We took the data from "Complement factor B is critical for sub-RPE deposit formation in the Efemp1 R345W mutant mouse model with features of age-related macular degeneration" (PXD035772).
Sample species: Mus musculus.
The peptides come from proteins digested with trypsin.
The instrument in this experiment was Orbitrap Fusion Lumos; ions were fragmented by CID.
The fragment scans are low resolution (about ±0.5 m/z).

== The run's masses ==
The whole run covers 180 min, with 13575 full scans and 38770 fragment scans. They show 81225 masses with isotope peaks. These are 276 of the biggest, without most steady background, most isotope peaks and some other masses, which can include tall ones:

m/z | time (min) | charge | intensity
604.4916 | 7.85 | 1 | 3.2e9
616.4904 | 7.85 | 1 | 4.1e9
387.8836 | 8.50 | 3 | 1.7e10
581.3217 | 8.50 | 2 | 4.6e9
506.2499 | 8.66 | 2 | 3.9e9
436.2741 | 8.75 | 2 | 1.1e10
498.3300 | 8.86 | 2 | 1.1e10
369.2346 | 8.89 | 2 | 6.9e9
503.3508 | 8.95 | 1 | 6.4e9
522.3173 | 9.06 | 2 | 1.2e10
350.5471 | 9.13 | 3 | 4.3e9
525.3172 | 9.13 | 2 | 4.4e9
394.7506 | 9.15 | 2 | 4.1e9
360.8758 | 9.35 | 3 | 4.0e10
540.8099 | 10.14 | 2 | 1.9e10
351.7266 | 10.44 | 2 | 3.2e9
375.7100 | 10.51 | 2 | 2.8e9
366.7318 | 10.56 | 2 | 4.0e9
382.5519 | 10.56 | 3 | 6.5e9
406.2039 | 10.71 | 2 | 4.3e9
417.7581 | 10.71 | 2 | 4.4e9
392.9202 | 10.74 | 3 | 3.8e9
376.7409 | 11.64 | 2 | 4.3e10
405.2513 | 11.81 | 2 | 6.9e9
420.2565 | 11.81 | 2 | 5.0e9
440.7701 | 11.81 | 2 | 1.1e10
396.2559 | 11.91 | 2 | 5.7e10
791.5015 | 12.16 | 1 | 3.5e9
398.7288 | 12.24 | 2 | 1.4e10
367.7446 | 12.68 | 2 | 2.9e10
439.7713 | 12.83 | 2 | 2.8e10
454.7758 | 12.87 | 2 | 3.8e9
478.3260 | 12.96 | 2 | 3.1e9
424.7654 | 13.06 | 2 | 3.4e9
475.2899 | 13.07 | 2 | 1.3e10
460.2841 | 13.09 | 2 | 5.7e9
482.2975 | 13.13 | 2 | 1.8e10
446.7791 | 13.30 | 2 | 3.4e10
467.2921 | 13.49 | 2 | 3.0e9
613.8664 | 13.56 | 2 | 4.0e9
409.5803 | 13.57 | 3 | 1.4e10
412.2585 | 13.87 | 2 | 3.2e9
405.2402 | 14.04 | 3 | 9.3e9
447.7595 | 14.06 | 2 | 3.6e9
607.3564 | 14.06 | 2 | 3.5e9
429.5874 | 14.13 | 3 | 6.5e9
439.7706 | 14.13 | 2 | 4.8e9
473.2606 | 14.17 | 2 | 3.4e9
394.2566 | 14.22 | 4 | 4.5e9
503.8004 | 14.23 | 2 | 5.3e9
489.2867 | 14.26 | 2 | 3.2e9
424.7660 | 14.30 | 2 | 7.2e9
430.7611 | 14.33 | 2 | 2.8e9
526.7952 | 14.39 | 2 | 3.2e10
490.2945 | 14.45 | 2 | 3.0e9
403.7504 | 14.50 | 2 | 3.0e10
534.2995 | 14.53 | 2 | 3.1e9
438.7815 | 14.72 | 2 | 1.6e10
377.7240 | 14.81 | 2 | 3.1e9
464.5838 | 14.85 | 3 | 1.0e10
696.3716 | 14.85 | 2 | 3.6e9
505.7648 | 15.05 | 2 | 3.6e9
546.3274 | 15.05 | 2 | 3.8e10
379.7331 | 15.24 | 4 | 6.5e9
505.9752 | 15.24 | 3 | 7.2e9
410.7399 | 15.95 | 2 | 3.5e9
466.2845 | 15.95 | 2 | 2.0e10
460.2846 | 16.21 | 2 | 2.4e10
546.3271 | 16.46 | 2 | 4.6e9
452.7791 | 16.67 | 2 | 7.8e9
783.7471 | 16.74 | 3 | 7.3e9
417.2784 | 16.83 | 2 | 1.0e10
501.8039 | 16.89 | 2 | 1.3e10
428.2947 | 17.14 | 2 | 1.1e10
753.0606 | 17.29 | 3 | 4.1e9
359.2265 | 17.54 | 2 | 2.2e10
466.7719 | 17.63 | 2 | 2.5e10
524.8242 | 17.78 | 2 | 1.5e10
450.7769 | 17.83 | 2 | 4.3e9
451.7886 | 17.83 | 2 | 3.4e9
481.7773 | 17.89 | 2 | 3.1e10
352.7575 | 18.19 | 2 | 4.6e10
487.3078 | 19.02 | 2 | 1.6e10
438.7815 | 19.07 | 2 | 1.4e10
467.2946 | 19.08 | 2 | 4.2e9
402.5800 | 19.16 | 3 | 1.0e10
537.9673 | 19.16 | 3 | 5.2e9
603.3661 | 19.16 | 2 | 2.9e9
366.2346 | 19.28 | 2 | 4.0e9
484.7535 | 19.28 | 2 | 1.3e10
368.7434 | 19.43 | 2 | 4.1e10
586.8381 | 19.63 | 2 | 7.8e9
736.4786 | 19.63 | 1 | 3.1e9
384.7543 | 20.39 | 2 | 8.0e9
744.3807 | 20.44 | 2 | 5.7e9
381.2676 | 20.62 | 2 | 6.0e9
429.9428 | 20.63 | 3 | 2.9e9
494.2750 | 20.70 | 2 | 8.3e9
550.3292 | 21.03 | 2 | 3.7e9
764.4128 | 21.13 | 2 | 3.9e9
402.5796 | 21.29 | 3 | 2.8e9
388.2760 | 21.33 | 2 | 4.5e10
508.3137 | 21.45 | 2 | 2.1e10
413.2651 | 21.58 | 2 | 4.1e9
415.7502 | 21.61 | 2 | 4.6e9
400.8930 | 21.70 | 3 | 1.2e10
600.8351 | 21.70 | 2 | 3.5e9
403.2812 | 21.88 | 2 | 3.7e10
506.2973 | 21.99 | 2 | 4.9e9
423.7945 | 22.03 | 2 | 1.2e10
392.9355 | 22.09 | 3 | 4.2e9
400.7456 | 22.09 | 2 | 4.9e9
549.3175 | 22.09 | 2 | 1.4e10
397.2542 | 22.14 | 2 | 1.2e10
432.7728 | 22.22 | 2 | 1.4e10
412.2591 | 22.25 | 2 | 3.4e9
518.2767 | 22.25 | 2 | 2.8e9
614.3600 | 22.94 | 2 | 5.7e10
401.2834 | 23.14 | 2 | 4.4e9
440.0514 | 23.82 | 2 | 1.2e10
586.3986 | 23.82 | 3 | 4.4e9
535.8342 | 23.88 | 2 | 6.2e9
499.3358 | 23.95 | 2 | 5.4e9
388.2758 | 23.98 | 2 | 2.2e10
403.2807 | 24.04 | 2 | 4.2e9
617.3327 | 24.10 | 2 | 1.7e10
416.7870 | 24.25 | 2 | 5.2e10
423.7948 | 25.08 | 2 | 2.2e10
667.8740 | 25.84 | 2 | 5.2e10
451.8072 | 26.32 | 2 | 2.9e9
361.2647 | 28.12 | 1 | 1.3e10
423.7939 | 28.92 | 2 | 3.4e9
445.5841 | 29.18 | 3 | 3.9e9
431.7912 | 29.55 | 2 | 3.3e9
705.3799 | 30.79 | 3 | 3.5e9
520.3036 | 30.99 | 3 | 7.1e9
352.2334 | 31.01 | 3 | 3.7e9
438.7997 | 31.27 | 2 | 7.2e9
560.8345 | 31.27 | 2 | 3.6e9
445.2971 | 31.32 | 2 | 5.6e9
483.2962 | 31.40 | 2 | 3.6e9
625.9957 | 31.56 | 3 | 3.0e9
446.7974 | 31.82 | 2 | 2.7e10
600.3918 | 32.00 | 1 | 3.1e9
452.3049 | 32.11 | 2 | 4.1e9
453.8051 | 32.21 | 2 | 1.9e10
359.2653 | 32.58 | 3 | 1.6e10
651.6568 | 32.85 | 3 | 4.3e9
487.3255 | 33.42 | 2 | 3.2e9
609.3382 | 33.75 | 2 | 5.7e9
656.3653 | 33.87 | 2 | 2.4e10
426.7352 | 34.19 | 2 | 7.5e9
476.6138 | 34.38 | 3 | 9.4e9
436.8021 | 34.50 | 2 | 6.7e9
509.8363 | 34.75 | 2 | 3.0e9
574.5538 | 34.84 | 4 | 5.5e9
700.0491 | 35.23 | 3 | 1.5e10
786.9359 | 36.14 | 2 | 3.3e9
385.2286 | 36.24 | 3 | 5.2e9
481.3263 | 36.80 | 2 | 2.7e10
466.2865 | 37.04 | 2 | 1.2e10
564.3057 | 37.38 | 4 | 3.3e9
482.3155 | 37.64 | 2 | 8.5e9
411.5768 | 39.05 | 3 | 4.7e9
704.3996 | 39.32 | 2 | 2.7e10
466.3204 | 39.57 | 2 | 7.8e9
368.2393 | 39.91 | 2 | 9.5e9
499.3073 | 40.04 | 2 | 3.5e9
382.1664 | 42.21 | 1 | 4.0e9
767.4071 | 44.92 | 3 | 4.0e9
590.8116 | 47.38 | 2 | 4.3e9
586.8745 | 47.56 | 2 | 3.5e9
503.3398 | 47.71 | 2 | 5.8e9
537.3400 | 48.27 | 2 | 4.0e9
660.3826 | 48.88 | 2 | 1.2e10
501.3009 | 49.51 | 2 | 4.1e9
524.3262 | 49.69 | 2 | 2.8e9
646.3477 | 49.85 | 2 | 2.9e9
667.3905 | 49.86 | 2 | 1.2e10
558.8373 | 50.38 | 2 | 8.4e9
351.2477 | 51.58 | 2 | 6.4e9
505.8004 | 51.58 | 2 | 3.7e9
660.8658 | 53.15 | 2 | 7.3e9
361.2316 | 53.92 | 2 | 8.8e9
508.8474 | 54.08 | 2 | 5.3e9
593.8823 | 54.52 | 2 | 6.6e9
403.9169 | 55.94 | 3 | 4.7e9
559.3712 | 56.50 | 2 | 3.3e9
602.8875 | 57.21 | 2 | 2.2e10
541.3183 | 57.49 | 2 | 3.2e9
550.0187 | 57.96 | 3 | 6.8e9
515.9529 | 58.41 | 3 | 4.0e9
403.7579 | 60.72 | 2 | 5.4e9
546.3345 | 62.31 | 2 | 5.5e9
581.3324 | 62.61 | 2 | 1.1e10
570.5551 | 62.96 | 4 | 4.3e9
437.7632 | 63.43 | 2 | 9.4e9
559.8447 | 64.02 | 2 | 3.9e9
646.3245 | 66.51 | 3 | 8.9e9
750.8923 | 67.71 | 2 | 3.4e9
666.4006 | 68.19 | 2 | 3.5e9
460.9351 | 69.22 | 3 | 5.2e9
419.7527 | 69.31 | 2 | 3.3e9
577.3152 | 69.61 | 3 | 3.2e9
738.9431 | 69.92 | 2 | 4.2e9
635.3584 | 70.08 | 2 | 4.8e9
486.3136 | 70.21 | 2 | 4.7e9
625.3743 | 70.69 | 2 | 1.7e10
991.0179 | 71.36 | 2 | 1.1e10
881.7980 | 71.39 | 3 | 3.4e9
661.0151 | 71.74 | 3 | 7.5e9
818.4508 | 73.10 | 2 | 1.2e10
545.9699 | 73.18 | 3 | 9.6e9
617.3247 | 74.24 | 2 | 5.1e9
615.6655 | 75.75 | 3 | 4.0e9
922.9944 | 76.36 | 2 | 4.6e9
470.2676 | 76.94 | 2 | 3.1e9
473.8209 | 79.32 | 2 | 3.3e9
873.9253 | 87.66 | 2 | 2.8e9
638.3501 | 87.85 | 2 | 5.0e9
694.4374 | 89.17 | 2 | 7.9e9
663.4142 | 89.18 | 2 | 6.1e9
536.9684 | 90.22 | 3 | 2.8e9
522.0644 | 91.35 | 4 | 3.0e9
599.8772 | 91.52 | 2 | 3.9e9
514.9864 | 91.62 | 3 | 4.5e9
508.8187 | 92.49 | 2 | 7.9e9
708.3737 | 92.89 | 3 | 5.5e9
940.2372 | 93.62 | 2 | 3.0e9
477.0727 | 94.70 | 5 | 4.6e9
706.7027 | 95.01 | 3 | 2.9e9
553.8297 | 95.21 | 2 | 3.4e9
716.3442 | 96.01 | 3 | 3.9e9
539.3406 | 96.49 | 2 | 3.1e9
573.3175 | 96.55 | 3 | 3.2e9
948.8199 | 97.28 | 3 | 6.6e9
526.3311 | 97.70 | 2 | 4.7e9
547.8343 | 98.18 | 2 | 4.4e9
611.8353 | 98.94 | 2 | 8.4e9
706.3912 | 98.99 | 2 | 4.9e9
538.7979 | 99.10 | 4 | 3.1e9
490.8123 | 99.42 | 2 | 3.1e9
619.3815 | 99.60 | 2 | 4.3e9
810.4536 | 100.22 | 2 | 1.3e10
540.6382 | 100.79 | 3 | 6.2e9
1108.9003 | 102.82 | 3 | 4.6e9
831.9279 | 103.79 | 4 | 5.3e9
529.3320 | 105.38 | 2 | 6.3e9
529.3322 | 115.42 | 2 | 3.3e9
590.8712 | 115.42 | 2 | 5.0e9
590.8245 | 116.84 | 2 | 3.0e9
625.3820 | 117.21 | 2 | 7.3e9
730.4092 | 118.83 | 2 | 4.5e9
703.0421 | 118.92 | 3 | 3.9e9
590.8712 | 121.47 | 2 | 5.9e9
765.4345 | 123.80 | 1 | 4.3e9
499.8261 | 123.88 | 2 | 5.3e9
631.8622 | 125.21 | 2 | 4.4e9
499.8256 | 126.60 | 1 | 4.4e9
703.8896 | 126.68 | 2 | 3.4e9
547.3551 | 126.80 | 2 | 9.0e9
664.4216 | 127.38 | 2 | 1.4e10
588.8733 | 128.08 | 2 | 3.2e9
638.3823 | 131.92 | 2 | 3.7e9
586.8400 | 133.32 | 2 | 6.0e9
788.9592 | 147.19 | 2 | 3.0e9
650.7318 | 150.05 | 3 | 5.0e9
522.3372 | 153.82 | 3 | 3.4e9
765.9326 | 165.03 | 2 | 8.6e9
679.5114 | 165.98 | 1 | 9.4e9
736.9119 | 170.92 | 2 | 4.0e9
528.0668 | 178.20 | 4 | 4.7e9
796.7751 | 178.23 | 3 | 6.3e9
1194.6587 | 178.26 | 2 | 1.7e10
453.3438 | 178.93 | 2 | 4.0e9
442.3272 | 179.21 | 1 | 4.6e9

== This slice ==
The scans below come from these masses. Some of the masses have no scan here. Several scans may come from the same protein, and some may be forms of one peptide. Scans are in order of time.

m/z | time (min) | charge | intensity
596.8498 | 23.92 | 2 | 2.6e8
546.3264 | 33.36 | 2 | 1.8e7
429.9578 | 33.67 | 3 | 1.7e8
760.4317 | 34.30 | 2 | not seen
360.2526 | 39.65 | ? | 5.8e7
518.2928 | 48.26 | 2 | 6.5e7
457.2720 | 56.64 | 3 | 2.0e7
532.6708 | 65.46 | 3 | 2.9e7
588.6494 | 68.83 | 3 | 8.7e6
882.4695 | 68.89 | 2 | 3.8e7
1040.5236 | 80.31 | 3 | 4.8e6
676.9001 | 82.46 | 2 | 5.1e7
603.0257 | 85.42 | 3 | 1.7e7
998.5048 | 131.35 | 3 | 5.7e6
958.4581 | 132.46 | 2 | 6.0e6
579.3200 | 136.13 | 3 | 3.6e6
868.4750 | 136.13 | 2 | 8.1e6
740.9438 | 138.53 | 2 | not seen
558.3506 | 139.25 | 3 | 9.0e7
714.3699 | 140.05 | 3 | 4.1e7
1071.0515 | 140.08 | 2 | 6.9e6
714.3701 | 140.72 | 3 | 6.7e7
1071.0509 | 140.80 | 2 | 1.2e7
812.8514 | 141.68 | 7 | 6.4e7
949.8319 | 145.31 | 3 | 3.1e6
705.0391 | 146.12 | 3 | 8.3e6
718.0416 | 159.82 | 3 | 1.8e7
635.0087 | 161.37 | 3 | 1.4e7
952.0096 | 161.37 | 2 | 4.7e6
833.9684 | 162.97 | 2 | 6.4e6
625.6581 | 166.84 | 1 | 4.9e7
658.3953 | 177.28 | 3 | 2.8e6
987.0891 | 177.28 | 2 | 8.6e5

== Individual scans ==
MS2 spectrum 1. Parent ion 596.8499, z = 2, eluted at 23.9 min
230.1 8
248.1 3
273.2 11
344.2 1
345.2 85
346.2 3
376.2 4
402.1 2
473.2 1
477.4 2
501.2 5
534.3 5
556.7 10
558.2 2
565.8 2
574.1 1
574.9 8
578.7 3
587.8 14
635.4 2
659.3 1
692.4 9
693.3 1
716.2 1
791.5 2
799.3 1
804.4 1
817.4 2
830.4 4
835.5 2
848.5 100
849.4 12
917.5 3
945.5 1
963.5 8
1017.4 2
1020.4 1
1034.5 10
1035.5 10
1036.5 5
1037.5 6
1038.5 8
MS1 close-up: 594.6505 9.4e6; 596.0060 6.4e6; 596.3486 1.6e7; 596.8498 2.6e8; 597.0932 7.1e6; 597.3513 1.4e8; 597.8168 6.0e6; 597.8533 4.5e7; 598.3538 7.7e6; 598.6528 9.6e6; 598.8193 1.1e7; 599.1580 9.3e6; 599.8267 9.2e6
Possible sequences: {"[+229.1629]-N[+0.9840]GVGTGTK[+229.1629]": "98%"}
Ion assignments: [(848.5, "y(7)"), (345.2, "b(1)"), (587.8, "precursor-H2O++"), (849.4, "y(7) isotope"), (692.4, "y(5)"), (501.2, "b(3)"), (534.3, "y(3)"), (376.2, "y(1)"), (830.4, "y(7)-H2O"), (477.4, "y(2)"), (635.4, "y(4)"), (817.4, "b(7)"), (402.1, "b(2)"), (659.3, "b(5)"), (693.3, "y(5) isotope")]

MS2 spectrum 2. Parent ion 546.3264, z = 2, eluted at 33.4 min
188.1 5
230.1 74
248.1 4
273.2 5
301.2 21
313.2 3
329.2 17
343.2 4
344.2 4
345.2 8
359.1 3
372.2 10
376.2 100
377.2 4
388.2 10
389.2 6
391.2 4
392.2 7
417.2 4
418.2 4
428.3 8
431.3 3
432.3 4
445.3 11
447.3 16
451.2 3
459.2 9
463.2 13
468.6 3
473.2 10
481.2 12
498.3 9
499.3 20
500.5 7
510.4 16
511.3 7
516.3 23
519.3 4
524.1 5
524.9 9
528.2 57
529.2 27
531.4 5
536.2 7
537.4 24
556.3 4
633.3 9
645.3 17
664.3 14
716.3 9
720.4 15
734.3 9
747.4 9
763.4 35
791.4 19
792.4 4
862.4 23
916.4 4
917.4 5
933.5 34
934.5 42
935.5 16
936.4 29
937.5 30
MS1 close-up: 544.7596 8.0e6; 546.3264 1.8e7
Possible sequences: no reliable match

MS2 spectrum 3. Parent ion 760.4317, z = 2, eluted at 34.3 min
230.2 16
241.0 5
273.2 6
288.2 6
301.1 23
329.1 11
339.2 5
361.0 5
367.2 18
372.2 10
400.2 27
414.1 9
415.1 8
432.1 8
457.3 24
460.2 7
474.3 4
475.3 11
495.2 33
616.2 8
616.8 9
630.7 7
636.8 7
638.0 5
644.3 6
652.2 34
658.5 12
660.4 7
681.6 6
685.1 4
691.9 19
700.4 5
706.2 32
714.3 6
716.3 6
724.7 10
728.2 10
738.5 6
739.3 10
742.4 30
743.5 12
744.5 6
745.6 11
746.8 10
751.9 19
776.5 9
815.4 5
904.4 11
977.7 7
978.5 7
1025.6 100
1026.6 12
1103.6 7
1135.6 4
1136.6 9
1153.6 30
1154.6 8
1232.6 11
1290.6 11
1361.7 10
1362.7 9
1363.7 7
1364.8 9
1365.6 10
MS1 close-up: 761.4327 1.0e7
Possible sequences: {"[+229.1629]-HQPLAQAQELR": "99%"}
Ion assignments: [(1025.6, "y(9)"), (495.2, "b(2)"), (1153.6, "y(10)"), (400.2, "y(3)-NH3"), (367.2, "b(1)"), (1026.6, "y(9) isotope"), (904.4, "b(6)"), (1232.6, "b(9)"), (616.8, "b(9)++"), (1136.6, "y(10)-NH3"), (776.5, "b(5)"), (616.2, "y(5)"), (1154.6, "y(10) isotope"), (1103.6, "b(8)"), (288.2, "y(2)"), (339.2, "a(1)"), (815.4, "y(7)"), (1135.6, "y(10)-H2O")]

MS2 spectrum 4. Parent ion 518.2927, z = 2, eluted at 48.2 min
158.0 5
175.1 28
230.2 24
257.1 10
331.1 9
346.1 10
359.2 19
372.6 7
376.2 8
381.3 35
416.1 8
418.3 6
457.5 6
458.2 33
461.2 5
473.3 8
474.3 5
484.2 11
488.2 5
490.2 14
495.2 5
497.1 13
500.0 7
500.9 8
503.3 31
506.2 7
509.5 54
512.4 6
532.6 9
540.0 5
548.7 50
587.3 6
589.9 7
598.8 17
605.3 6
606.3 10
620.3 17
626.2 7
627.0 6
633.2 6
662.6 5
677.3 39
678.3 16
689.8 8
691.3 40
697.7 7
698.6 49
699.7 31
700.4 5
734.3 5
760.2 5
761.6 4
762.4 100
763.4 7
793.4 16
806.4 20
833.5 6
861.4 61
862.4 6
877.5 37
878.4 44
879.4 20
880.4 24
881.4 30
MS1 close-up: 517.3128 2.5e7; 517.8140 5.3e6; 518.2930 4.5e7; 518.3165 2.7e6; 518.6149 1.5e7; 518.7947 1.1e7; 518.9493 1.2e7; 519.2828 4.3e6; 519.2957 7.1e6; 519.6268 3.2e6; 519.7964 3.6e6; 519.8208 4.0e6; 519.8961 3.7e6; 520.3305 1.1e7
Possible sequences: {"[+229.1629]-EFNAAVR": "98%"}
Ion assignments: [(762.4, "b(5)"), (861.4, "b(6)"), (509.5, "precursor-H2O++"), (691.3, "b(4)"), (677.3, "y(6)"), (175.1, "y(1)"), (359.2, "b(1)"), (620.3, "b(3)"), (678.3, "y(6) isotope"), (257.1, "y(2)-NH3"), (331.1, "a(1)"), (763.4, "b(5) isotope"), (506.2, "b(2)"), (833.5, "a(6)"), (862.4, "b(6) isotope"), (488.2, "b(2)-H2O"), (158.0, "y(1)-NH3"), (734.3, "a(5)")]

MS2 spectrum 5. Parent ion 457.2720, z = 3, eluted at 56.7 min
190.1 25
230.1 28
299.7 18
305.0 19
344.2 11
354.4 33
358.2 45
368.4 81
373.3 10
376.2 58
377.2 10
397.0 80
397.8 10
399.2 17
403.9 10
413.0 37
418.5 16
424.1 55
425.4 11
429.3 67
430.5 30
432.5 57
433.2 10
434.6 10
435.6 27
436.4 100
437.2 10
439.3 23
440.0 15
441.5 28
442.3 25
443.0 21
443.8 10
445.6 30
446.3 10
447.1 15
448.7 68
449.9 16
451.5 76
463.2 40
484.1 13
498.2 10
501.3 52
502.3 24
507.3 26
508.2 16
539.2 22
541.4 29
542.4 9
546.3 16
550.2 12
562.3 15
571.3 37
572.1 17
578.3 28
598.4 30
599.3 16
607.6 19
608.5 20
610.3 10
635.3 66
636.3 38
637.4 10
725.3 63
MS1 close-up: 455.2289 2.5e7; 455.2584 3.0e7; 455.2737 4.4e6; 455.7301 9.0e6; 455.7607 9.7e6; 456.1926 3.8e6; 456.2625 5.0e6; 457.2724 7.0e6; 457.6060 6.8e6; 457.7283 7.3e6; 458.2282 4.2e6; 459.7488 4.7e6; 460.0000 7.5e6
Possible sequences: {"[+229.1629]-ASLPHGAMK[+229.1629]": "75%"}
Ion assignments: [(368.4, "b(5)++"), (397.0, "b(6)++"), (451.5, "precursor-H2O+++"), (635.3, "y(4)"), (376.2, "y(1)"), (432.5, "b(7)++"), (501.3, "b(3)"), (598.4, "b(4)"), (578.3, "y(3)"), (507.3, "y(2)"), (299.7, "b(4)++"), (599.3, "b(4) isotope"), (377.2, "y(1) isotope")]

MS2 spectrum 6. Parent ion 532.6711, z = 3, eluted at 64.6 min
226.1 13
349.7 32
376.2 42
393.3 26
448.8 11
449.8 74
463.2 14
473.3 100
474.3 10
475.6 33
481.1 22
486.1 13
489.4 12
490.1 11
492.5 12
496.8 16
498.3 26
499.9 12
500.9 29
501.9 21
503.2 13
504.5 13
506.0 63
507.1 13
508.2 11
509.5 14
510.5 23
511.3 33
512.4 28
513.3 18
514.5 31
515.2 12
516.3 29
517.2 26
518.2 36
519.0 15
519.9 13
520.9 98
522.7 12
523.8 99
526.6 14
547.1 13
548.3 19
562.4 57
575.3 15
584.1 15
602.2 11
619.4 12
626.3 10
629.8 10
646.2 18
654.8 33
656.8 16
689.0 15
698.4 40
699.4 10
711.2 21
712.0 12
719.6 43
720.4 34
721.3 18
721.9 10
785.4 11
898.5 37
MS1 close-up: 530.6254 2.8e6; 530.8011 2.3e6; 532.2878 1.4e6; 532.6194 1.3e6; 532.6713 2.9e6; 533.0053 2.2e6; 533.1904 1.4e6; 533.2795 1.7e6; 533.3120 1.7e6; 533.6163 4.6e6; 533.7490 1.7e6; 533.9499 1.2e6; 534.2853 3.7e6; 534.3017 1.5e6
Possible sequences: {"[+229.1629]-RQSAILPQPK[+229.1629]": "98%"}
Ion assignments: [(473.3, "y(2)"), (449.8, "b(6)++"), (562.4, "b(8)++"), (376.2, "y(1)"), (698.4, "y(4)"), (898.5, "b(6)"), (349.7, "y(4)++"), (498.3, "y(7)++ or b(7)++"), (393.3, "b(5)++"), (785.4, "b(5)"), (699.4, "y(4) isotope"), (474.3, "y(2) isotope")]

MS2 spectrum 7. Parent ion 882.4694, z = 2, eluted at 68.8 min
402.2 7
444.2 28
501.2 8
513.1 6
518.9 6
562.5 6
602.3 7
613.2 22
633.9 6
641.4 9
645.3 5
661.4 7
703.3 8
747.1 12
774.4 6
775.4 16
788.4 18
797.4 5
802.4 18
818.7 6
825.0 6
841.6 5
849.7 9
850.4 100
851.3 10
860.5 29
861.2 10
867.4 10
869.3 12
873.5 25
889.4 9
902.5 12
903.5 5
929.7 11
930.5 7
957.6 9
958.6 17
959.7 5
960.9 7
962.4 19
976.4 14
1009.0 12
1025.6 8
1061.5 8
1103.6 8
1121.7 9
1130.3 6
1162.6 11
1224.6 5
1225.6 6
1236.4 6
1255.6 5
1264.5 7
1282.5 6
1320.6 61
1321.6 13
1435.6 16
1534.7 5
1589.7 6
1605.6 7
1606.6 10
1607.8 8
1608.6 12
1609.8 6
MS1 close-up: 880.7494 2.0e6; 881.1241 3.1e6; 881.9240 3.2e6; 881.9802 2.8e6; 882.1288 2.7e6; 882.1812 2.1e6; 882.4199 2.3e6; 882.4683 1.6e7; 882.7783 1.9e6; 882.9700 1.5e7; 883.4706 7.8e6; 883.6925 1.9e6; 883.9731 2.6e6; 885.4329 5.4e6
Possible sequences: {"[+229.1629]-VN[+0.9840]GTTVSSPSTSLQR": "99%"}
Ion assignments: [(1320.6, "y(13)"), (444.2, "b(2)"), (873.5, "precursor-H2O++"), (962.4, "y(9)"), (788.4, "y(7)"), (802.4, "b(6)"), (958.6, "b(8)-H2O"), (1435.6, "y(14)"), (976.4, "b(8)"), (1321.6, "y(13) isotope"), (1162.6, "y(11)"), (889.4, "b(7)"), (501.2, "b(3)"), (703.3, "b(5)"), (1061.5, "y(10)"), (602.3, "b(4)"), (774.4, "a(6)"), (1589.7, "b(14)"), (959.7, "b(8)-H2O isotope")]

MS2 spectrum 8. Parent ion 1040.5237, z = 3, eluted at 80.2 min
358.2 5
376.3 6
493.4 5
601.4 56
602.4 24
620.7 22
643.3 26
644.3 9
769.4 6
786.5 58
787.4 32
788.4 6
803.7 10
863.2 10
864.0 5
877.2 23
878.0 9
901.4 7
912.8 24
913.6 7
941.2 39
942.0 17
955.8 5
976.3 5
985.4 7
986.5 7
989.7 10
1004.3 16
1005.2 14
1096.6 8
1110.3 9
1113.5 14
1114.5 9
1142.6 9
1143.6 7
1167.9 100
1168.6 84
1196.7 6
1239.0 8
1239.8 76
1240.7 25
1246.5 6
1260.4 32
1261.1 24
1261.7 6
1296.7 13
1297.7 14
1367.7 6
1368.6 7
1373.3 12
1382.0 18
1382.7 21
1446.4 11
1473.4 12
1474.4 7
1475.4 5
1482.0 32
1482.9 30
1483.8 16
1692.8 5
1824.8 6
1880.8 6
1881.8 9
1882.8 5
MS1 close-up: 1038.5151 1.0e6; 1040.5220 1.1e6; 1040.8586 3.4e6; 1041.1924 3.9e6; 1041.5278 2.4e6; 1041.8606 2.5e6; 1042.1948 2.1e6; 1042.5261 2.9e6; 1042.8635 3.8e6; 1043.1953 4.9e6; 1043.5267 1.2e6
Possible sequences: unknown

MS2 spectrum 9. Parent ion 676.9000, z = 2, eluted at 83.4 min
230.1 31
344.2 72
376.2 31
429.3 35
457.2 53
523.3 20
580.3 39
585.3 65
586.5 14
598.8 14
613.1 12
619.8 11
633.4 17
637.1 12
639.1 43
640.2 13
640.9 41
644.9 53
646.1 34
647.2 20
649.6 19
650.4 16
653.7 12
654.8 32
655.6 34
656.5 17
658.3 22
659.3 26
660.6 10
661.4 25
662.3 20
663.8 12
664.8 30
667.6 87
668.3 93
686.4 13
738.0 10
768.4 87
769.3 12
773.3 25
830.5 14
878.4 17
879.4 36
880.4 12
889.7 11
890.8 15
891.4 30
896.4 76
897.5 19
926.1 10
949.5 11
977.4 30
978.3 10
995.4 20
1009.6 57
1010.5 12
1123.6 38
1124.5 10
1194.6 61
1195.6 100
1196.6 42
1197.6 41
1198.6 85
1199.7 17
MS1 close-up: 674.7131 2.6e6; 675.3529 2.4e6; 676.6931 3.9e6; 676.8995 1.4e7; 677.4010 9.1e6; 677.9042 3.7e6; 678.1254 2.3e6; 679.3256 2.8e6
Possible sequences: {"[+229.1629]-NIQTSGFK[+229.1629]": "99%"}
Ion assignments: [(768.4, "y(5)"), (896.4, "y(6)"), (344.2, "b(1)"), (585.3, "b(3)"), (1009.6, "y(7)"), (457.2, "b(2)"), (580.3, "y(3)"), (429.3, "a(2)"), (376.2, "y(1)"), (977.4, "b(7)"), (773.3, "b(5)"), (523.3, "y(2)"), (897.5, "y(6) isotope"), (878.4, "y(6)-H2O"), (830.5, "b(6)"), (586.5, "b(3) isotope"), (686.4, "b(4)"), (1010.5, "y(7) isotope"), (769.3, "y(5) isotope"), (949.5, "a(7)"), (978.3, "b(7) isotope")]

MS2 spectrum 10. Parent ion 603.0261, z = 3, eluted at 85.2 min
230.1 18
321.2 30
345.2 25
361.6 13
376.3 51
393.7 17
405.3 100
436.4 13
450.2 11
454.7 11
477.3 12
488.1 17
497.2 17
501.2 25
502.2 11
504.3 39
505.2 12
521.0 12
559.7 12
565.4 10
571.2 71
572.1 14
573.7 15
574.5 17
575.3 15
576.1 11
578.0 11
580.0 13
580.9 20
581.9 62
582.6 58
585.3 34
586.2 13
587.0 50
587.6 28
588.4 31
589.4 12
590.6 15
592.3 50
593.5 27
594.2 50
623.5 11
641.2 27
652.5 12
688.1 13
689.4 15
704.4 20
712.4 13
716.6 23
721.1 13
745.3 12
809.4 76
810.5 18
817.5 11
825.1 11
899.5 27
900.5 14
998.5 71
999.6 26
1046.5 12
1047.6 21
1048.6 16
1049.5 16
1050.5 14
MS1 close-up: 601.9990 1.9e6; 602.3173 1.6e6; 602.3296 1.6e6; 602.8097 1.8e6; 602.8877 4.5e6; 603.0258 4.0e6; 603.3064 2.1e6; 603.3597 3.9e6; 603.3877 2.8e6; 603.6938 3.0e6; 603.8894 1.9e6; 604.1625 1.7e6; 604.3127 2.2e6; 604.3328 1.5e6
Possible sequences: {"[+229.1629]-YQAPPIVPAHQK[+229.1629]": "99%"}
Ion assignments: [(405.3, "y(5)++"), (809.4, "y(5)"), (998.5, "b(7)"), (376.3, "y(1)"), (592.3, "b(3)"), (504.3, "y(2)"), (321.2, "y(3)++"), (899.5, "b(6)"), (641.2, "y(3)"), (999.6, "b(7) isotope"), (716.6, "b(11)++"), (810.5, "y(5) isotope"), (689.4, "b(4)"), (900.5, "b(6) isotope"), (712.4, "y(4)"), (652.5, "b(10)++"), (559.7, "y(8)++"), (505.2, "y(2) isotope"), (454.7, "y(6)++"), (450.2, "b(6)++")]

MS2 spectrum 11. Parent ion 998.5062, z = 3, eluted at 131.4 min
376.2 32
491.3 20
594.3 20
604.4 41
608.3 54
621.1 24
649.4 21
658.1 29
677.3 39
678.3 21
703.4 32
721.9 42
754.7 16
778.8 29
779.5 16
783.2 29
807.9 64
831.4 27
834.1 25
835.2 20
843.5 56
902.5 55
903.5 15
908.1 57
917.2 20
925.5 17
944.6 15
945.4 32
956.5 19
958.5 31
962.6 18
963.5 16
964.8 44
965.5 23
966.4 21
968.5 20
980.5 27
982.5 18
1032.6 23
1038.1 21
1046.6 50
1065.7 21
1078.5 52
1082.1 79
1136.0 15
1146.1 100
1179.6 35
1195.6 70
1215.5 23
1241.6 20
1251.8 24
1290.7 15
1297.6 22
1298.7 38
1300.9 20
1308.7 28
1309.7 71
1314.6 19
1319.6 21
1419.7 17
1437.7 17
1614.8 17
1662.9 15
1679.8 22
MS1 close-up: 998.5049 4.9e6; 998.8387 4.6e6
Possible sequences: {"[+229.1629]-AIYNSGQDHVQNEENYAQVLDK[+229.1629]": "99%"}
Ion assignments: [(1146.1, "b(18)++"), (1082.1, "b(17)++"), (1309.7, "b(21)++"), (1195.6, "b(19)++"), (908.1, "b(14)++"), (843.5, "b(13)++"), (902.5, "y(6)"), (608.3, "b(9)++"), (1078.5, "b(8)"), (1046.6, "b(16)++"), (964.8, "b(15)++"), (721.9, "b(11)++"), (604.4, "y(3)"), (1179.6, "y(8)"), (703.4, "y(4)"), (376.2, "y(1)"), (958.5, "y(14)++"), (778.8, "b(12)++"), (658.1, "b(10)++"), (1308.7, "y(9)"), (831.4, "y(5)"), (1215.5, "b(9)"), (1297.6, "b(10)-NH3"), (1679.8, "y(12)"), (1065.7, "y(7)"), (491.3, "y(2)"), (1314.6, "b(10)"), (1419.7, "y(10)-H2O"), (1437.7, "y(10)"), (1290.7, "y(20)++"), (903.5, "y(6) isotope")]

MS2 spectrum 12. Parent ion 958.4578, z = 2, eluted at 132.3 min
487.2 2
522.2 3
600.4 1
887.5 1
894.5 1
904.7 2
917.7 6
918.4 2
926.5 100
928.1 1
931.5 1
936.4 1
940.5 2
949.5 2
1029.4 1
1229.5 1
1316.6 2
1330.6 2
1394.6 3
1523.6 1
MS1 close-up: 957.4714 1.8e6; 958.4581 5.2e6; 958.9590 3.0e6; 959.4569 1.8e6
Possible sequences: {"[+229.1629]-QELSTVNM[+15.9949]MDEFAR": "50%", "[+229.1629]-QELSTVNMM[+15.9949]DEFAR": "40%"}
Ion assignments, assuming the first: [(1394.6, "b(10)"), (522.2, "y(4)"), (487.2, "b(2)"), (887.5, "b(6)")]

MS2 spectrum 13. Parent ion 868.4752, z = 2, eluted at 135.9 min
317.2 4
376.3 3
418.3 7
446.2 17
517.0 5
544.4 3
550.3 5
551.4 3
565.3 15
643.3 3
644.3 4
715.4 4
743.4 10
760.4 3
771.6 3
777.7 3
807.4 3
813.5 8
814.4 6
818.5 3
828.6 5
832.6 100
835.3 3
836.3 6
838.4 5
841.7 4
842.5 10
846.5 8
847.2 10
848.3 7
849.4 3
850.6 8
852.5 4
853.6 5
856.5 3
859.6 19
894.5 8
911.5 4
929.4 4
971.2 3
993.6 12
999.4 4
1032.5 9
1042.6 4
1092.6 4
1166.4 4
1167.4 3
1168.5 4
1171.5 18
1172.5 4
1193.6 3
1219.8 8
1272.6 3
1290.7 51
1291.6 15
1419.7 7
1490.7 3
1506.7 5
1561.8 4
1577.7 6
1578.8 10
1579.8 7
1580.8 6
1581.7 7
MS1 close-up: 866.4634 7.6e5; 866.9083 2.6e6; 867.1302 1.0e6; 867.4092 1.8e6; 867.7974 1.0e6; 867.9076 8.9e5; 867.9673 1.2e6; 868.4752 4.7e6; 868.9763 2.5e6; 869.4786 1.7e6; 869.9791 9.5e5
Possible sequences: {"[+229.1629]-SEPTVVSLEYGVAR": "99%"}
Ion assignments: [(1290.7, "y(12)"), (859.6, "precursor-H2O++"), (1171.5, "b(9)"), (446.2, "b(2)"), (1291.6, "y(12) isotope"), (565.3, "y(5)"), (993.6, "y(9)"), (842.5, "b(6)"), (743.4, "b(5)"), (894.5, "y(8)"), (418.3, "a(2)"), (1419.7, "y(13)"), (929.4, "b(7)"), (1042.6, "b(8)"), (715.4, "a(5)"), (317.2, "b(1)"), (1172.5, "b(9) isotope"), (644.3, "b(4)"), (1561.8, "b(13)"), (1092.6, "y(10)"), (911.5, "b(7)-H2O"), (1490.7, "b(12)"), (1193.6, "y(11)"), (807.4, "y(7)"), (1272.6, "y(12)-H2O")]

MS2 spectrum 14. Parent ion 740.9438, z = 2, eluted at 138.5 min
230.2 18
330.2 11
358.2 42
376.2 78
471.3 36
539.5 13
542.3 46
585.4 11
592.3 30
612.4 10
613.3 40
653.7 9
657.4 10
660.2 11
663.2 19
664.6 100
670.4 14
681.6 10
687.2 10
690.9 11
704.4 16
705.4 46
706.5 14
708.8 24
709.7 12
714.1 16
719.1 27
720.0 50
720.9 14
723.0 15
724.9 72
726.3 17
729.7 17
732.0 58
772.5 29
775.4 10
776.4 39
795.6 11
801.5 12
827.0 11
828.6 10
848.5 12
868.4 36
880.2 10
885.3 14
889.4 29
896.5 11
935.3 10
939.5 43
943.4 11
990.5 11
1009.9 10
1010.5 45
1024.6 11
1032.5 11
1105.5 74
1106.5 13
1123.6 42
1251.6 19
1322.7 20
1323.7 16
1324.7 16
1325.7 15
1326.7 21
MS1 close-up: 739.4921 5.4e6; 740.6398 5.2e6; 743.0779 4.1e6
Possible sequences: {"[+229.1629]-QLAAYITDK[+229.1629]": "99%"}
Ion assignments: [(376.2, "y(1)"), (1105.5, "b(8)"), (732.0, "precursor-H2O++"), (542.3, "b(3)"), (705.4, "y(4)"), (1010.5, "y(7)"), (939.5, "y(6)"), (1123.6, "y(8)"), (358.2, "b(1)"), (613.3, "b(4)"), (776.4, "b(5)"), (471.3, "b(2)"), (868.4, "y(5)"), (592.3, "y(3)"), (889.4, "b(6)"), (706.5, "y(4) isotope"), (330.2, "a(1)"), (990.5, "b(7)")]

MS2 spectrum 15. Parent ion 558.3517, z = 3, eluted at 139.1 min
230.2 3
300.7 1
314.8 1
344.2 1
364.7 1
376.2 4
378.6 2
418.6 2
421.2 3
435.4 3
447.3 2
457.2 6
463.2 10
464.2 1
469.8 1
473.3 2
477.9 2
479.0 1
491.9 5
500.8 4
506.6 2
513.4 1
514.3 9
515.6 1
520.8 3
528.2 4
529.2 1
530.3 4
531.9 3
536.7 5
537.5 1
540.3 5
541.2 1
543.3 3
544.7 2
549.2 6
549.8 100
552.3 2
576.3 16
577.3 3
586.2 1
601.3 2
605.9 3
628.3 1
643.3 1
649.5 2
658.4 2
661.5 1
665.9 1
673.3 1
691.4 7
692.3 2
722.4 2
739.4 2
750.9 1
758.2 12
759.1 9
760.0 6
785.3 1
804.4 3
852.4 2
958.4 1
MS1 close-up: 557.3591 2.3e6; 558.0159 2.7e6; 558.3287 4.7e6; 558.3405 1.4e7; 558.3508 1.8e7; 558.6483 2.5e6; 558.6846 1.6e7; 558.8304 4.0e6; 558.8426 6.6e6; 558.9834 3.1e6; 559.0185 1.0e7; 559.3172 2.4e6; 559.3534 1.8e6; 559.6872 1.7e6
Possible sequences: {"[+229.1629]-LREQILDLSK[+229.1629]": "99%"}
Ion assignments: [(549.8, "b(7)++"), (576.3, "y(3)"), (463.2, "y(2)"), (514.3, "y(7)-H2O++"), (691.4, "y(4)"), (491.9, "b(6)++"), (540.3, "b(7)-H2O++"), (376.2, "y(1)"), (577.3, "y(3) isotope"), (435.4, "b(5)++"), (605.9, "b(8)++"), (804.4, "y(5)"), (739.4, "b(4)-NH3"), (852.4, "b(5)-NH3"), (692.3, "y(4) isotope"), (464.2, "y(2) isotope")]

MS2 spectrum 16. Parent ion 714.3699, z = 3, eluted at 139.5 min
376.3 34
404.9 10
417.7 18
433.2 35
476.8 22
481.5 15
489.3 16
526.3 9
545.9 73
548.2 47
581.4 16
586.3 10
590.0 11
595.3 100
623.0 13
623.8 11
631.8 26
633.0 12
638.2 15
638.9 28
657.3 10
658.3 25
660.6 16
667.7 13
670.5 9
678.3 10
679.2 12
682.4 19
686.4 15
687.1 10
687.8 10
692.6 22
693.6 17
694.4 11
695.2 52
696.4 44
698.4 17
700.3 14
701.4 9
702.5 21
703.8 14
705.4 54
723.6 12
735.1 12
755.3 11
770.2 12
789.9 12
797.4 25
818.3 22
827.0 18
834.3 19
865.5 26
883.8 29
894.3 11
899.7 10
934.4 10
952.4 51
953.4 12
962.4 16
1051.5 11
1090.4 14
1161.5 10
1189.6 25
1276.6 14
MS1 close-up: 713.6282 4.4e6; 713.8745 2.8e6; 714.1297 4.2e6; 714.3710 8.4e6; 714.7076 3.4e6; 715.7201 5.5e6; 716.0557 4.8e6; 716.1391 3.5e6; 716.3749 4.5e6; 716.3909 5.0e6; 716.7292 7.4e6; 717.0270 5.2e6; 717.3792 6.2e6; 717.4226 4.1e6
Possible sequences: {"[+229.1629]-ASEW[+31.9898]VQQVSGLM[+15.9949]DGK[+229.1629]": "85%"}
Ion assignments: [(595.3, "b(8)++"), (545.9, "b(7)++"), (695.2, "y(4)"), (952.4, "y(7)"), (548.2, "y(3)"), (433.2, "y(2)"), (376.3, "y(1)"), (883.8, "b(14)++"), (638.9, "b(9)++"), (865.5, "y(6)"), (1189.6, "b(8)"), (658.3, "b(10)-H2O++"), (797.4, "b(12)++"), (476.8, "y(7)++"), (834.3, "b(5)"), (962.4, "b(6)"), (489.3, "a(3)"), (1276.6, "b(9)"), (1090.4, "b(7)"), (703.8, "y(11)++"), (667.7, "b(10)++"), (953.4, "y(7) isotope"), (1051.5, "y(8)"), (934.4, "a(6) or y(7)-H2O"), (678.3, "y(4)-NH3"), (586.3, "b(8)-H2O++"), (526.3, "y(8)++")]

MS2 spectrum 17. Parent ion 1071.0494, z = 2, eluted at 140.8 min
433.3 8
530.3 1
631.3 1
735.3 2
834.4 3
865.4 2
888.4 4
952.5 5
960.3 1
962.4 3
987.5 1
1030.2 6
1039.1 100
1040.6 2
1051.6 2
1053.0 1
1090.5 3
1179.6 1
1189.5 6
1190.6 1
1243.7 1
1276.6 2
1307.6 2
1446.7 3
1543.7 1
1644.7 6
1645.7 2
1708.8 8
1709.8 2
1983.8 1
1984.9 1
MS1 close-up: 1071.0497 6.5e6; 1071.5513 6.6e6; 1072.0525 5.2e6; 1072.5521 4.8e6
The same neutral mass as scan 16, at another charge. Shared peaks include scan 16's b(6), b(7), b(8), b(9), y(2), y(6), y(7) and y(8).
Possible sequences: {"[+229.1629]-ASEW[+31.9898]VQQVSGLM[+15.9949]DGK[+229.1629]": "85%"}
Ion assignments: [(433.3, "y(2)"), (1708.8, "b(13)"), (1189.5, "b(8)"), (952.5, "y(7)"), (834.4, "b(5)"), (962.4, "b(6)"), (1090.5, "b(7)"), (1446.7, "b(11)"), (735.3, "b(4)"), (1276.6, "b(9)"), (1051.6, "y(8)"), (865.4, "y(6)"), (1709.8, "b(13) isotope"), (1307.6, "y(10)"), (1190.6, "b(8) isotope"), (1179.6, "y(9)"), (530.3, "y(3)-H2O")]

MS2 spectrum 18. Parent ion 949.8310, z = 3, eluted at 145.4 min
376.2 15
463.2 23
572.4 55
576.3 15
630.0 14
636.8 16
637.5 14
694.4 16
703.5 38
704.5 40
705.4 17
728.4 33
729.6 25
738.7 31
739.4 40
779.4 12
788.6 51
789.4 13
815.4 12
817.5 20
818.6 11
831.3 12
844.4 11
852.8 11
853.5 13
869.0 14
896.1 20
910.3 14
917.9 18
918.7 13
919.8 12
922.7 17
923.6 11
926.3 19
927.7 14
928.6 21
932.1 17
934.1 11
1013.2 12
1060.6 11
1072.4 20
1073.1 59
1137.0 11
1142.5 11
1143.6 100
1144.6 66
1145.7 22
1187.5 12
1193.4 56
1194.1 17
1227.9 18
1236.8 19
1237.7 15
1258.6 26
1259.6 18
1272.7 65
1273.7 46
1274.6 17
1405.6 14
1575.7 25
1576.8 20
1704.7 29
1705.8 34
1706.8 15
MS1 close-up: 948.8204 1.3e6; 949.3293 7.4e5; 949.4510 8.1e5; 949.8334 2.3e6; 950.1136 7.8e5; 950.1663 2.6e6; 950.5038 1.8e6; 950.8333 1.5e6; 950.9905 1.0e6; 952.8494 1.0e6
Possible sequences: {"[+229.1629]-QAEGLSEN[+0.9840]GAAM[+15.9949]AVEPTQIQLSK[+229.1629]": "90%"}
Ion assignments: [(1143.6, "y(8)"), (1144.6, "y(8) isotope"), (1272.7, "y(9)"), (1193.4, "b(21)++"), (572.4, "y(8)++"), (788.6, "b(14)++"), (1273.7, "y(9) isotope"), (704.5, "y(4)"), (703.5, "b(12)++"), (1705.8, "b(15) isotope"), (728.4, "b(5)"), (738.7, "b(13)++"), (1704.7, "b(15)"), (1258.6, "b(11)"), (1575.7, "b(14)"), (463.2, "y(2)"), (928.6, "y(6)-NH3"), (1072.4, "b(19)++"), (817.5, "y(5)"), (1576.8, "b(14) isotope"), (926.3, "b(7)-H2O"), (1236.8, "b(22)++ or y(22)-H2O++"), (1259.6, "b(11) isotope"), (705.4, "y(4) isotope"), (694.4, "b(12)-H2O++"), (576.3, "y(3)"), (376.2, "y(1)"), (1405.6, "b(12)"), (630.0, "b(11)++"), (1187.5, "b(10)"), (831.3, "y(13)++"), (815.4, "b(6)"), (779.4, "b(14)-H2O++"), (1060.6, "y(18)++"), (852.8, "b(15)++"), (818.6, "y(5) isotope")]

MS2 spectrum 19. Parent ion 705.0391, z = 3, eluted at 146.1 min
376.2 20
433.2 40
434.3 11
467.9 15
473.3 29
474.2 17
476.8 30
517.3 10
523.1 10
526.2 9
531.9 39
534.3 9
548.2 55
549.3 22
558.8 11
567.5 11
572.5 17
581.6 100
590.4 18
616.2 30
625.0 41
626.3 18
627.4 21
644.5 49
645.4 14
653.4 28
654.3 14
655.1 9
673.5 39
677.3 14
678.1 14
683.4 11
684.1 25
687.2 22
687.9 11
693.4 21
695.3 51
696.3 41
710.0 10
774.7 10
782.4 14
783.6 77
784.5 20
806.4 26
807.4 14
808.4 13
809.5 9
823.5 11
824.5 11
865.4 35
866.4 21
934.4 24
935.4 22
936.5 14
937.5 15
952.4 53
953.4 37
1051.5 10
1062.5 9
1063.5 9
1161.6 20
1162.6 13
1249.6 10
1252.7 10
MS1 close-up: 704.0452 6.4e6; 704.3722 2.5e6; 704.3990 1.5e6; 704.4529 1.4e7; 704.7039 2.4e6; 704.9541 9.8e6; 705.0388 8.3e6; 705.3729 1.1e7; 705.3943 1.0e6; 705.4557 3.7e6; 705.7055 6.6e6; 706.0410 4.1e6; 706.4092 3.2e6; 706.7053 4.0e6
Relative to scan 17, the neutral mass is about 27.99 Da lighter. Shared peaks include scan 17's y(2), y(6), y(7) and y(8). Moved by the same mass: that scan's b(5) to 806.4, b(6) to 934.4, b(7) to 1062.5, b(8) to 1161.6.
Possible sequences: {"[+229.1629]-ASEW[+3.9949]VQQVSGLM[+15.9949]DGK[+229.1629]": "85%"}
Ion assignments: [(581.6, "b(8)++"), (783.6, "b(12)++"), (548.2, "y(3)"), (952.4, "y(7)"), (695.3, "y(4)"), (644.5, "b(10)-H2O++"), (625.0, "b(9)++"), (433.2, "y(2)"), (531.9, "b(7)++"), (953.4, "y(7) isotope"), (865.4, "y(6)"), (476.8, "y(7)++"), (653.4, "b(10)++"), (806.4, "b(5)"), (934.4, "b(6)"), (549.3, "y(3) isotope"), (866.4, "y(6) isotope"), (1161.6, "b(8)"), (376.2, "y(1)"), (590.4, "y(9)++"), (807.4, "b(5) isotope"), (677.3, "y(4)-H2O"), (808.4, "y(5)"), (1162.6, "b(8) isotope"), (434.3, "y(2) isotope"), (710.0, "b(11)++"), (517.3, "b(3) or y(8)-H2O++"), (1051.5, "y(8)"), (1062.5, "b(7)"), (526.2, "y(8)++")]

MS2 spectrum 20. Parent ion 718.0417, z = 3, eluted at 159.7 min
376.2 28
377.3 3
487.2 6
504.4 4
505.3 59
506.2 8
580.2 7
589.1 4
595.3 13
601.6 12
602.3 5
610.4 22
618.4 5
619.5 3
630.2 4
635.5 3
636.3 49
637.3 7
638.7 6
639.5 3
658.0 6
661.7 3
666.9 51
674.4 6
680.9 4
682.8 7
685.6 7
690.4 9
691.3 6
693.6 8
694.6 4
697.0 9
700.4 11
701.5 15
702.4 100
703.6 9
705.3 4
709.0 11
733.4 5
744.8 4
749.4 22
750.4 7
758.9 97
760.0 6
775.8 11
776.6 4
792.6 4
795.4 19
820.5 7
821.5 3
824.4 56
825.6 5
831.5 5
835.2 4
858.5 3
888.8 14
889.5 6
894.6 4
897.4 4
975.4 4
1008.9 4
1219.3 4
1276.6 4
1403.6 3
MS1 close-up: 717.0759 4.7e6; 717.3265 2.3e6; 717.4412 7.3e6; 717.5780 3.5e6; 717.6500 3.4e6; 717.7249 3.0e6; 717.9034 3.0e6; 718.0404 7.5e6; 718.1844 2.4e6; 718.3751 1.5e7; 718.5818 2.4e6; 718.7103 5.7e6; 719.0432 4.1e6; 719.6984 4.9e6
Possible sequences: {"[+229.1629]-NNQFNQDELALMEK[+229.1629]": "99%"}
Ion assignments: [(702.4, "b(10)++"), (758.9, "b(11)++"), (505.3, "y(2)"), (824.4, "b(12)++"), (666.9, "b(9)++"), (636.3, "y(3)"), (376.2, "y(1)"), (749.4, "y(4)"), (610.4, "b(8)++"), (701.5, "y(10)-H2O++"), (888.8, "b(13)++"), (506.2, "y(2) isotope"), (750.4, "y(4) isotope"), (820.5, "y(5)"), (637.3, "y(3) isotope"), (487.2, "y(2)-H2O"), (733.4, "b(4)"), (618.4, "y(3)-H2O"), (975.4, "b(6)"), (1403.6, "b(10)"), (377.3, "y(1) isotope"), (821.5, "y(5) isotope")]

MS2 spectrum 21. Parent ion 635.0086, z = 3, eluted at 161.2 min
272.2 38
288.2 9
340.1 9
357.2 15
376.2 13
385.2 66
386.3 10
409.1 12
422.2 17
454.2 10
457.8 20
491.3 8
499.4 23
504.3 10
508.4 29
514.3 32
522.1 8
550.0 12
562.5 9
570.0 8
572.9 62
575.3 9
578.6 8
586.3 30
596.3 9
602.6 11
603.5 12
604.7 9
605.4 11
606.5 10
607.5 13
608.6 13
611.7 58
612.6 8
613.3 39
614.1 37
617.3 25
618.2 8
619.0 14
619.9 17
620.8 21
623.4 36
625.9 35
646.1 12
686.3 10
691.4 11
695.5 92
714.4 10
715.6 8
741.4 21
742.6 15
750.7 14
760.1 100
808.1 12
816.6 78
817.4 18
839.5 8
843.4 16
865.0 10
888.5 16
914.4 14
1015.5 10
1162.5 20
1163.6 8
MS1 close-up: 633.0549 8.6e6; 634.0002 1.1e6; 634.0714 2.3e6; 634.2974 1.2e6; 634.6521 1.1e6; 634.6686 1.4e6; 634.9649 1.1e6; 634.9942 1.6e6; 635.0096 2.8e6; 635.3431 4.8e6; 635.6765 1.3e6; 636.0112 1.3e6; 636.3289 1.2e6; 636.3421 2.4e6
Possible sequences: {"[+229.1629]-ADAVQEATFQVELPR": "99%"}
Ion assignments: [(760.1, "b(12)++"), (695.5, "b(11)++"), (816.6, "b(13)++"), (385.2, "y(3)"), (572.9, "b(9)-H2O++"), (613.3, "y(5)"), (272.2, "y(2)"), (514.3, "y(4)"), (586.3, "b(4)"), (508.4, "b(8)++"), (499.4, "b(8)-H2O++"), (741.4, "y(6)"), (457.8, "b(7)++"), (1162.5, "b(9)"), (843.4, "b(6)"), (888.5, "y(7)"), (914.4, "b(7)"), (646.1, "b(10)++"), (865.0, "b(14)++"), (386.3, "y(3) isotope"), (686.3, "a(5) or b(11)-H2O++"), (1015.5, "b(8)"), (714.4, "b(5)"), (596.3, "y(5)-NH3"), (1163.6, "b(9) isotope")]

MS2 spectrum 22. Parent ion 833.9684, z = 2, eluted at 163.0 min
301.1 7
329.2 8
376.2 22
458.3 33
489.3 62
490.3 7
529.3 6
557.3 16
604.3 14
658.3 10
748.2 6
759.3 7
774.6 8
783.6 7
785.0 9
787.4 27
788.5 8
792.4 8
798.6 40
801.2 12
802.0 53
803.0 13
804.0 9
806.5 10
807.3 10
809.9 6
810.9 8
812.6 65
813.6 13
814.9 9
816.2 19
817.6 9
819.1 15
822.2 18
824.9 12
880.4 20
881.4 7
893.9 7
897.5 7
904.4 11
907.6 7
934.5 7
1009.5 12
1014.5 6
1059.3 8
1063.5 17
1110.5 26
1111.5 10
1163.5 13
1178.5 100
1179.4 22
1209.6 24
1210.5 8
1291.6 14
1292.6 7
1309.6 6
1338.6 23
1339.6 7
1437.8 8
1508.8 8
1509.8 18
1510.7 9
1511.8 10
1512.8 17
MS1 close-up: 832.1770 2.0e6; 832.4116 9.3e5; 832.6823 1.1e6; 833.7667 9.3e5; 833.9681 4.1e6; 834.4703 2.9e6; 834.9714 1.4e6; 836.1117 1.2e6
Possible sequences: {"[+229.1629]-VEVTEFEDIK[+229.1629]": "99%"}
Ion assignments: [(1178.5, "b(8)"), (489.3, "y(2)"), (458.3, "b(2)"), (787.4, "b(5)"), (1110.5, "y(7)"), (1209.6, "y(8)"), (1338.6, "y(9)"), (376.2, "y(1)"), (1179.4, "b(8) isotope"), (880.4, "y(5)"), (1063.5, "b(7)"), (557.3, "b(3)"), (604.3, "y(3)"), (1291.6, "b(9)"), (824.9, "precursor-H2O++"), (1009.5, "y(6)"), (658.3, "b(4)"), (1111.5, "y(7) isotope"), (788.5, "b(5) isotope"), (329.2, "b(1)"), (1210.5, "y(8) isotope"), (759.3, "a(5)"), (490.3, "y(2) isotope"), (1339.6, "y(9) isotope"), (1292.6, "b(9) isotope"), (934.5, "b(6)"), (301.1, "a(1)"), (881.4, "y(5) isotope"), (529.3, "a(3)")]

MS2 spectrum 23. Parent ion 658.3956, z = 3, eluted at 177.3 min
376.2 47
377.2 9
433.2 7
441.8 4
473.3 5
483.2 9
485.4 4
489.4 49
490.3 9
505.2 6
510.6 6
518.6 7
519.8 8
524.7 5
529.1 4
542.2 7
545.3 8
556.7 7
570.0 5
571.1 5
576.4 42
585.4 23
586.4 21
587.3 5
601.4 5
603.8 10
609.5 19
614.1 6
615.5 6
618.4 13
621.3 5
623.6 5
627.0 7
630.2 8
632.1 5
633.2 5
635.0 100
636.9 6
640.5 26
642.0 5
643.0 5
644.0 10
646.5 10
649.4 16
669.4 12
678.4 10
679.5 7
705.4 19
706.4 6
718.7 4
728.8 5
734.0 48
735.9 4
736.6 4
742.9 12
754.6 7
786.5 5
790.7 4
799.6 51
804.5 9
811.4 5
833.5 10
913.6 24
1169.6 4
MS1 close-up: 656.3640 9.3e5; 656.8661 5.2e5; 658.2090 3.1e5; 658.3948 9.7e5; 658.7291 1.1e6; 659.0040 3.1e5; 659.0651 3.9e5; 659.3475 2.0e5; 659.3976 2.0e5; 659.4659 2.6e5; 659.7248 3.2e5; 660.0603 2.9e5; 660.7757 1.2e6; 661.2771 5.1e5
Possible sequences: {"[+229.1629]-TLGGPVQSSLVSELK[+229.1629]": "99%"}
Ion assignments: [(635.0, "b(11)++"), (799.6, "b(14)++"), (489.4, "y(2)"), (734.0, "b(13)-H2O++"), (376.2, "y(1)"), (576.4, "b(10)-H2O++"), (585.4, "b(10)++"), (705.4, "y(4)"), (618.4, "y(3)"), (669.4, "b(12)-H2O++"), (742.9, "b(13)++"), (678.4, "b(12)++"), (804.5, "y(5)"), (490.3, "y(2) isotope"), (377.2, "y(1) isotope"), (483.2, "b(3)-H2O"), (519.8, "b(9)-H2O++"), (754.6, "b(6)"), (706.4, "y(4) isotope"), (786.5, "y(5)-H2O"), (473.3, "a(3)"), (485.4, "b(8)++"), (1169.6, "b(10)"), (441.8, "b(7)++")]

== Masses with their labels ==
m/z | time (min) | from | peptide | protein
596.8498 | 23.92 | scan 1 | [+229.1629]-N[+0.9840]GVGTGTK[+229.1629] | Abi3bp
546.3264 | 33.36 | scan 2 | unknown | -
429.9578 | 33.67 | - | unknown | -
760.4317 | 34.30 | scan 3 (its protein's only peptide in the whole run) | [+229.1629]-HQPLAQAQELR | Slc19a1 (rests on one peptide)
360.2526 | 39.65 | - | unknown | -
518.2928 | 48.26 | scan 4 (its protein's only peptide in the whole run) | [+229.1629]-EFNAAVR | Art1 (rests on one peptide)
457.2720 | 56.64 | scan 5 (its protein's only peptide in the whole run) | [+229.1629]-ASLPHGAMK[+229.1629] (uncertain) | Hycc1, if the peptide is right (rests on one peptide)
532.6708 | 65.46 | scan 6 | [+229.1629]-RQSAILPQPK[+229.1629] | Set
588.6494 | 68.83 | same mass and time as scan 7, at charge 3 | [+229.1629]-VN[+0.9840]GTTVSSPSTSLQR | Dmd
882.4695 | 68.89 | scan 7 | [+229.1629]-VN[+0.9840]GTTVSSPSTSLQR | Dmd
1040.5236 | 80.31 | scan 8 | unknown | -
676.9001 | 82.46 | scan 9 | [+229.1629]-NIQTSGFK[+229.1629] | Dmd
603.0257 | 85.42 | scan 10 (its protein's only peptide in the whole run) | [+229.1629]-YQAPPIVPAHQK[+229.1629] | Atad2b (rests on one peptide)
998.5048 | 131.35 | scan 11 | [+229.1629]-AIYNSGQDHVQNEENYAQVLDK[+229.1629] | Asap1
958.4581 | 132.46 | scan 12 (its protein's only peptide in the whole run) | [+229.1629]-QELSTVNM[+15.9949]MDEFAR (site uncertain) | Get1 (rests on one peptide)
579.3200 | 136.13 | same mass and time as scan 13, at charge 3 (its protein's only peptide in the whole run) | [+229.1629]-SEPTVVSLEYGVAR | Mtmr6 (rests on one peptide)
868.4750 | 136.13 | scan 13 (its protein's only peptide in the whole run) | [+229.1629]-SEPTVVSLEYGVAR | Mtmr6 (rests on one peptide)
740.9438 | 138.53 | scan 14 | [+229.1629]-QLAAYITDK[+229.1629] | Dmd
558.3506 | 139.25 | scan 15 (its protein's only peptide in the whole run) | [+229.1629]-LREQILDLSK[+229.1629] | Mgat5 (or a close relative) (rests on one peptide)
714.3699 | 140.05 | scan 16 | [+229.1629]-ASEW[+31.9898]VQQVSGLM[+15.9949]DGK[+229.1629] | Aars1
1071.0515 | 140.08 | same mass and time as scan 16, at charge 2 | [+229.1629]-ASEW[+31.9898]VQQVSGLM[+15.9949]DGK[+229.1629] | Aars1
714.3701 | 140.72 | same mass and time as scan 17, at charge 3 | [+229.1629]-ASEW[+31.9898]VQQVSGLM[+15.9949]DGK[+229.1629] | Aars1
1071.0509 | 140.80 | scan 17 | [+229.1629]-ASEW[+31.9898]VQQVSGLM[+15.9949]DGK[+229.1629] | Aars1
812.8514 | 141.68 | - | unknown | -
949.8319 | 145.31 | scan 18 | [+229.1629]-QAEGLSEN[+0.9840]GAAM[+15.9949]AVEPTQIQLSK[+229.1629] | Dmd
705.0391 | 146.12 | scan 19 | [+229.1629]-ASEW[+3.9949]VQQVSGLM[+15.9949]DGK[+229.1629] | Aars1
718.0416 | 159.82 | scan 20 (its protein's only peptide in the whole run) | [+229.1629]-NNQFNQDELALMEK[+229.1629] | Tnfaip8 (rests on one peptide)
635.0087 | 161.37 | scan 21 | [+229.1629]-ADAVQEATFQVELPR | Itih4
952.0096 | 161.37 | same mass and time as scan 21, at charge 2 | [+229.1629]-ADAVQEATFQVELPR | Itih4
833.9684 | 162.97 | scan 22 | [+229.1629]-VEVTEFEDIK[+229.1629] | Set
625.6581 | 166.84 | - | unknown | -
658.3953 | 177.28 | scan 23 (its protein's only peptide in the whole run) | [+229.1629]-TLGGPVQSSLVSELK[+229.1629] | Cdhr1 (rests on one peptide)
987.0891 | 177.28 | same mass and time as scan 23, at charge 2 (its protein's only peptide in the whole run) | [+229.1629]-TLGGPVQSSLVSELK[+229.1629] | Cdhr1 (rests on one peptide)

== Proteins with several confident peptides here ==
- Scans 6 and 22: 2 peptides of Protein SET (Set, Q9EQU5). These scans cover residues 5-14 and 122-131 of its 289 residues.
- Scans 7, 9, 14 and 18: 4 peptides of Dystrophin (Dmd, P11531). These scans cover residues 586-593, 1394-1402, 1934-1956 and 3599-3613 of its 3678 residues.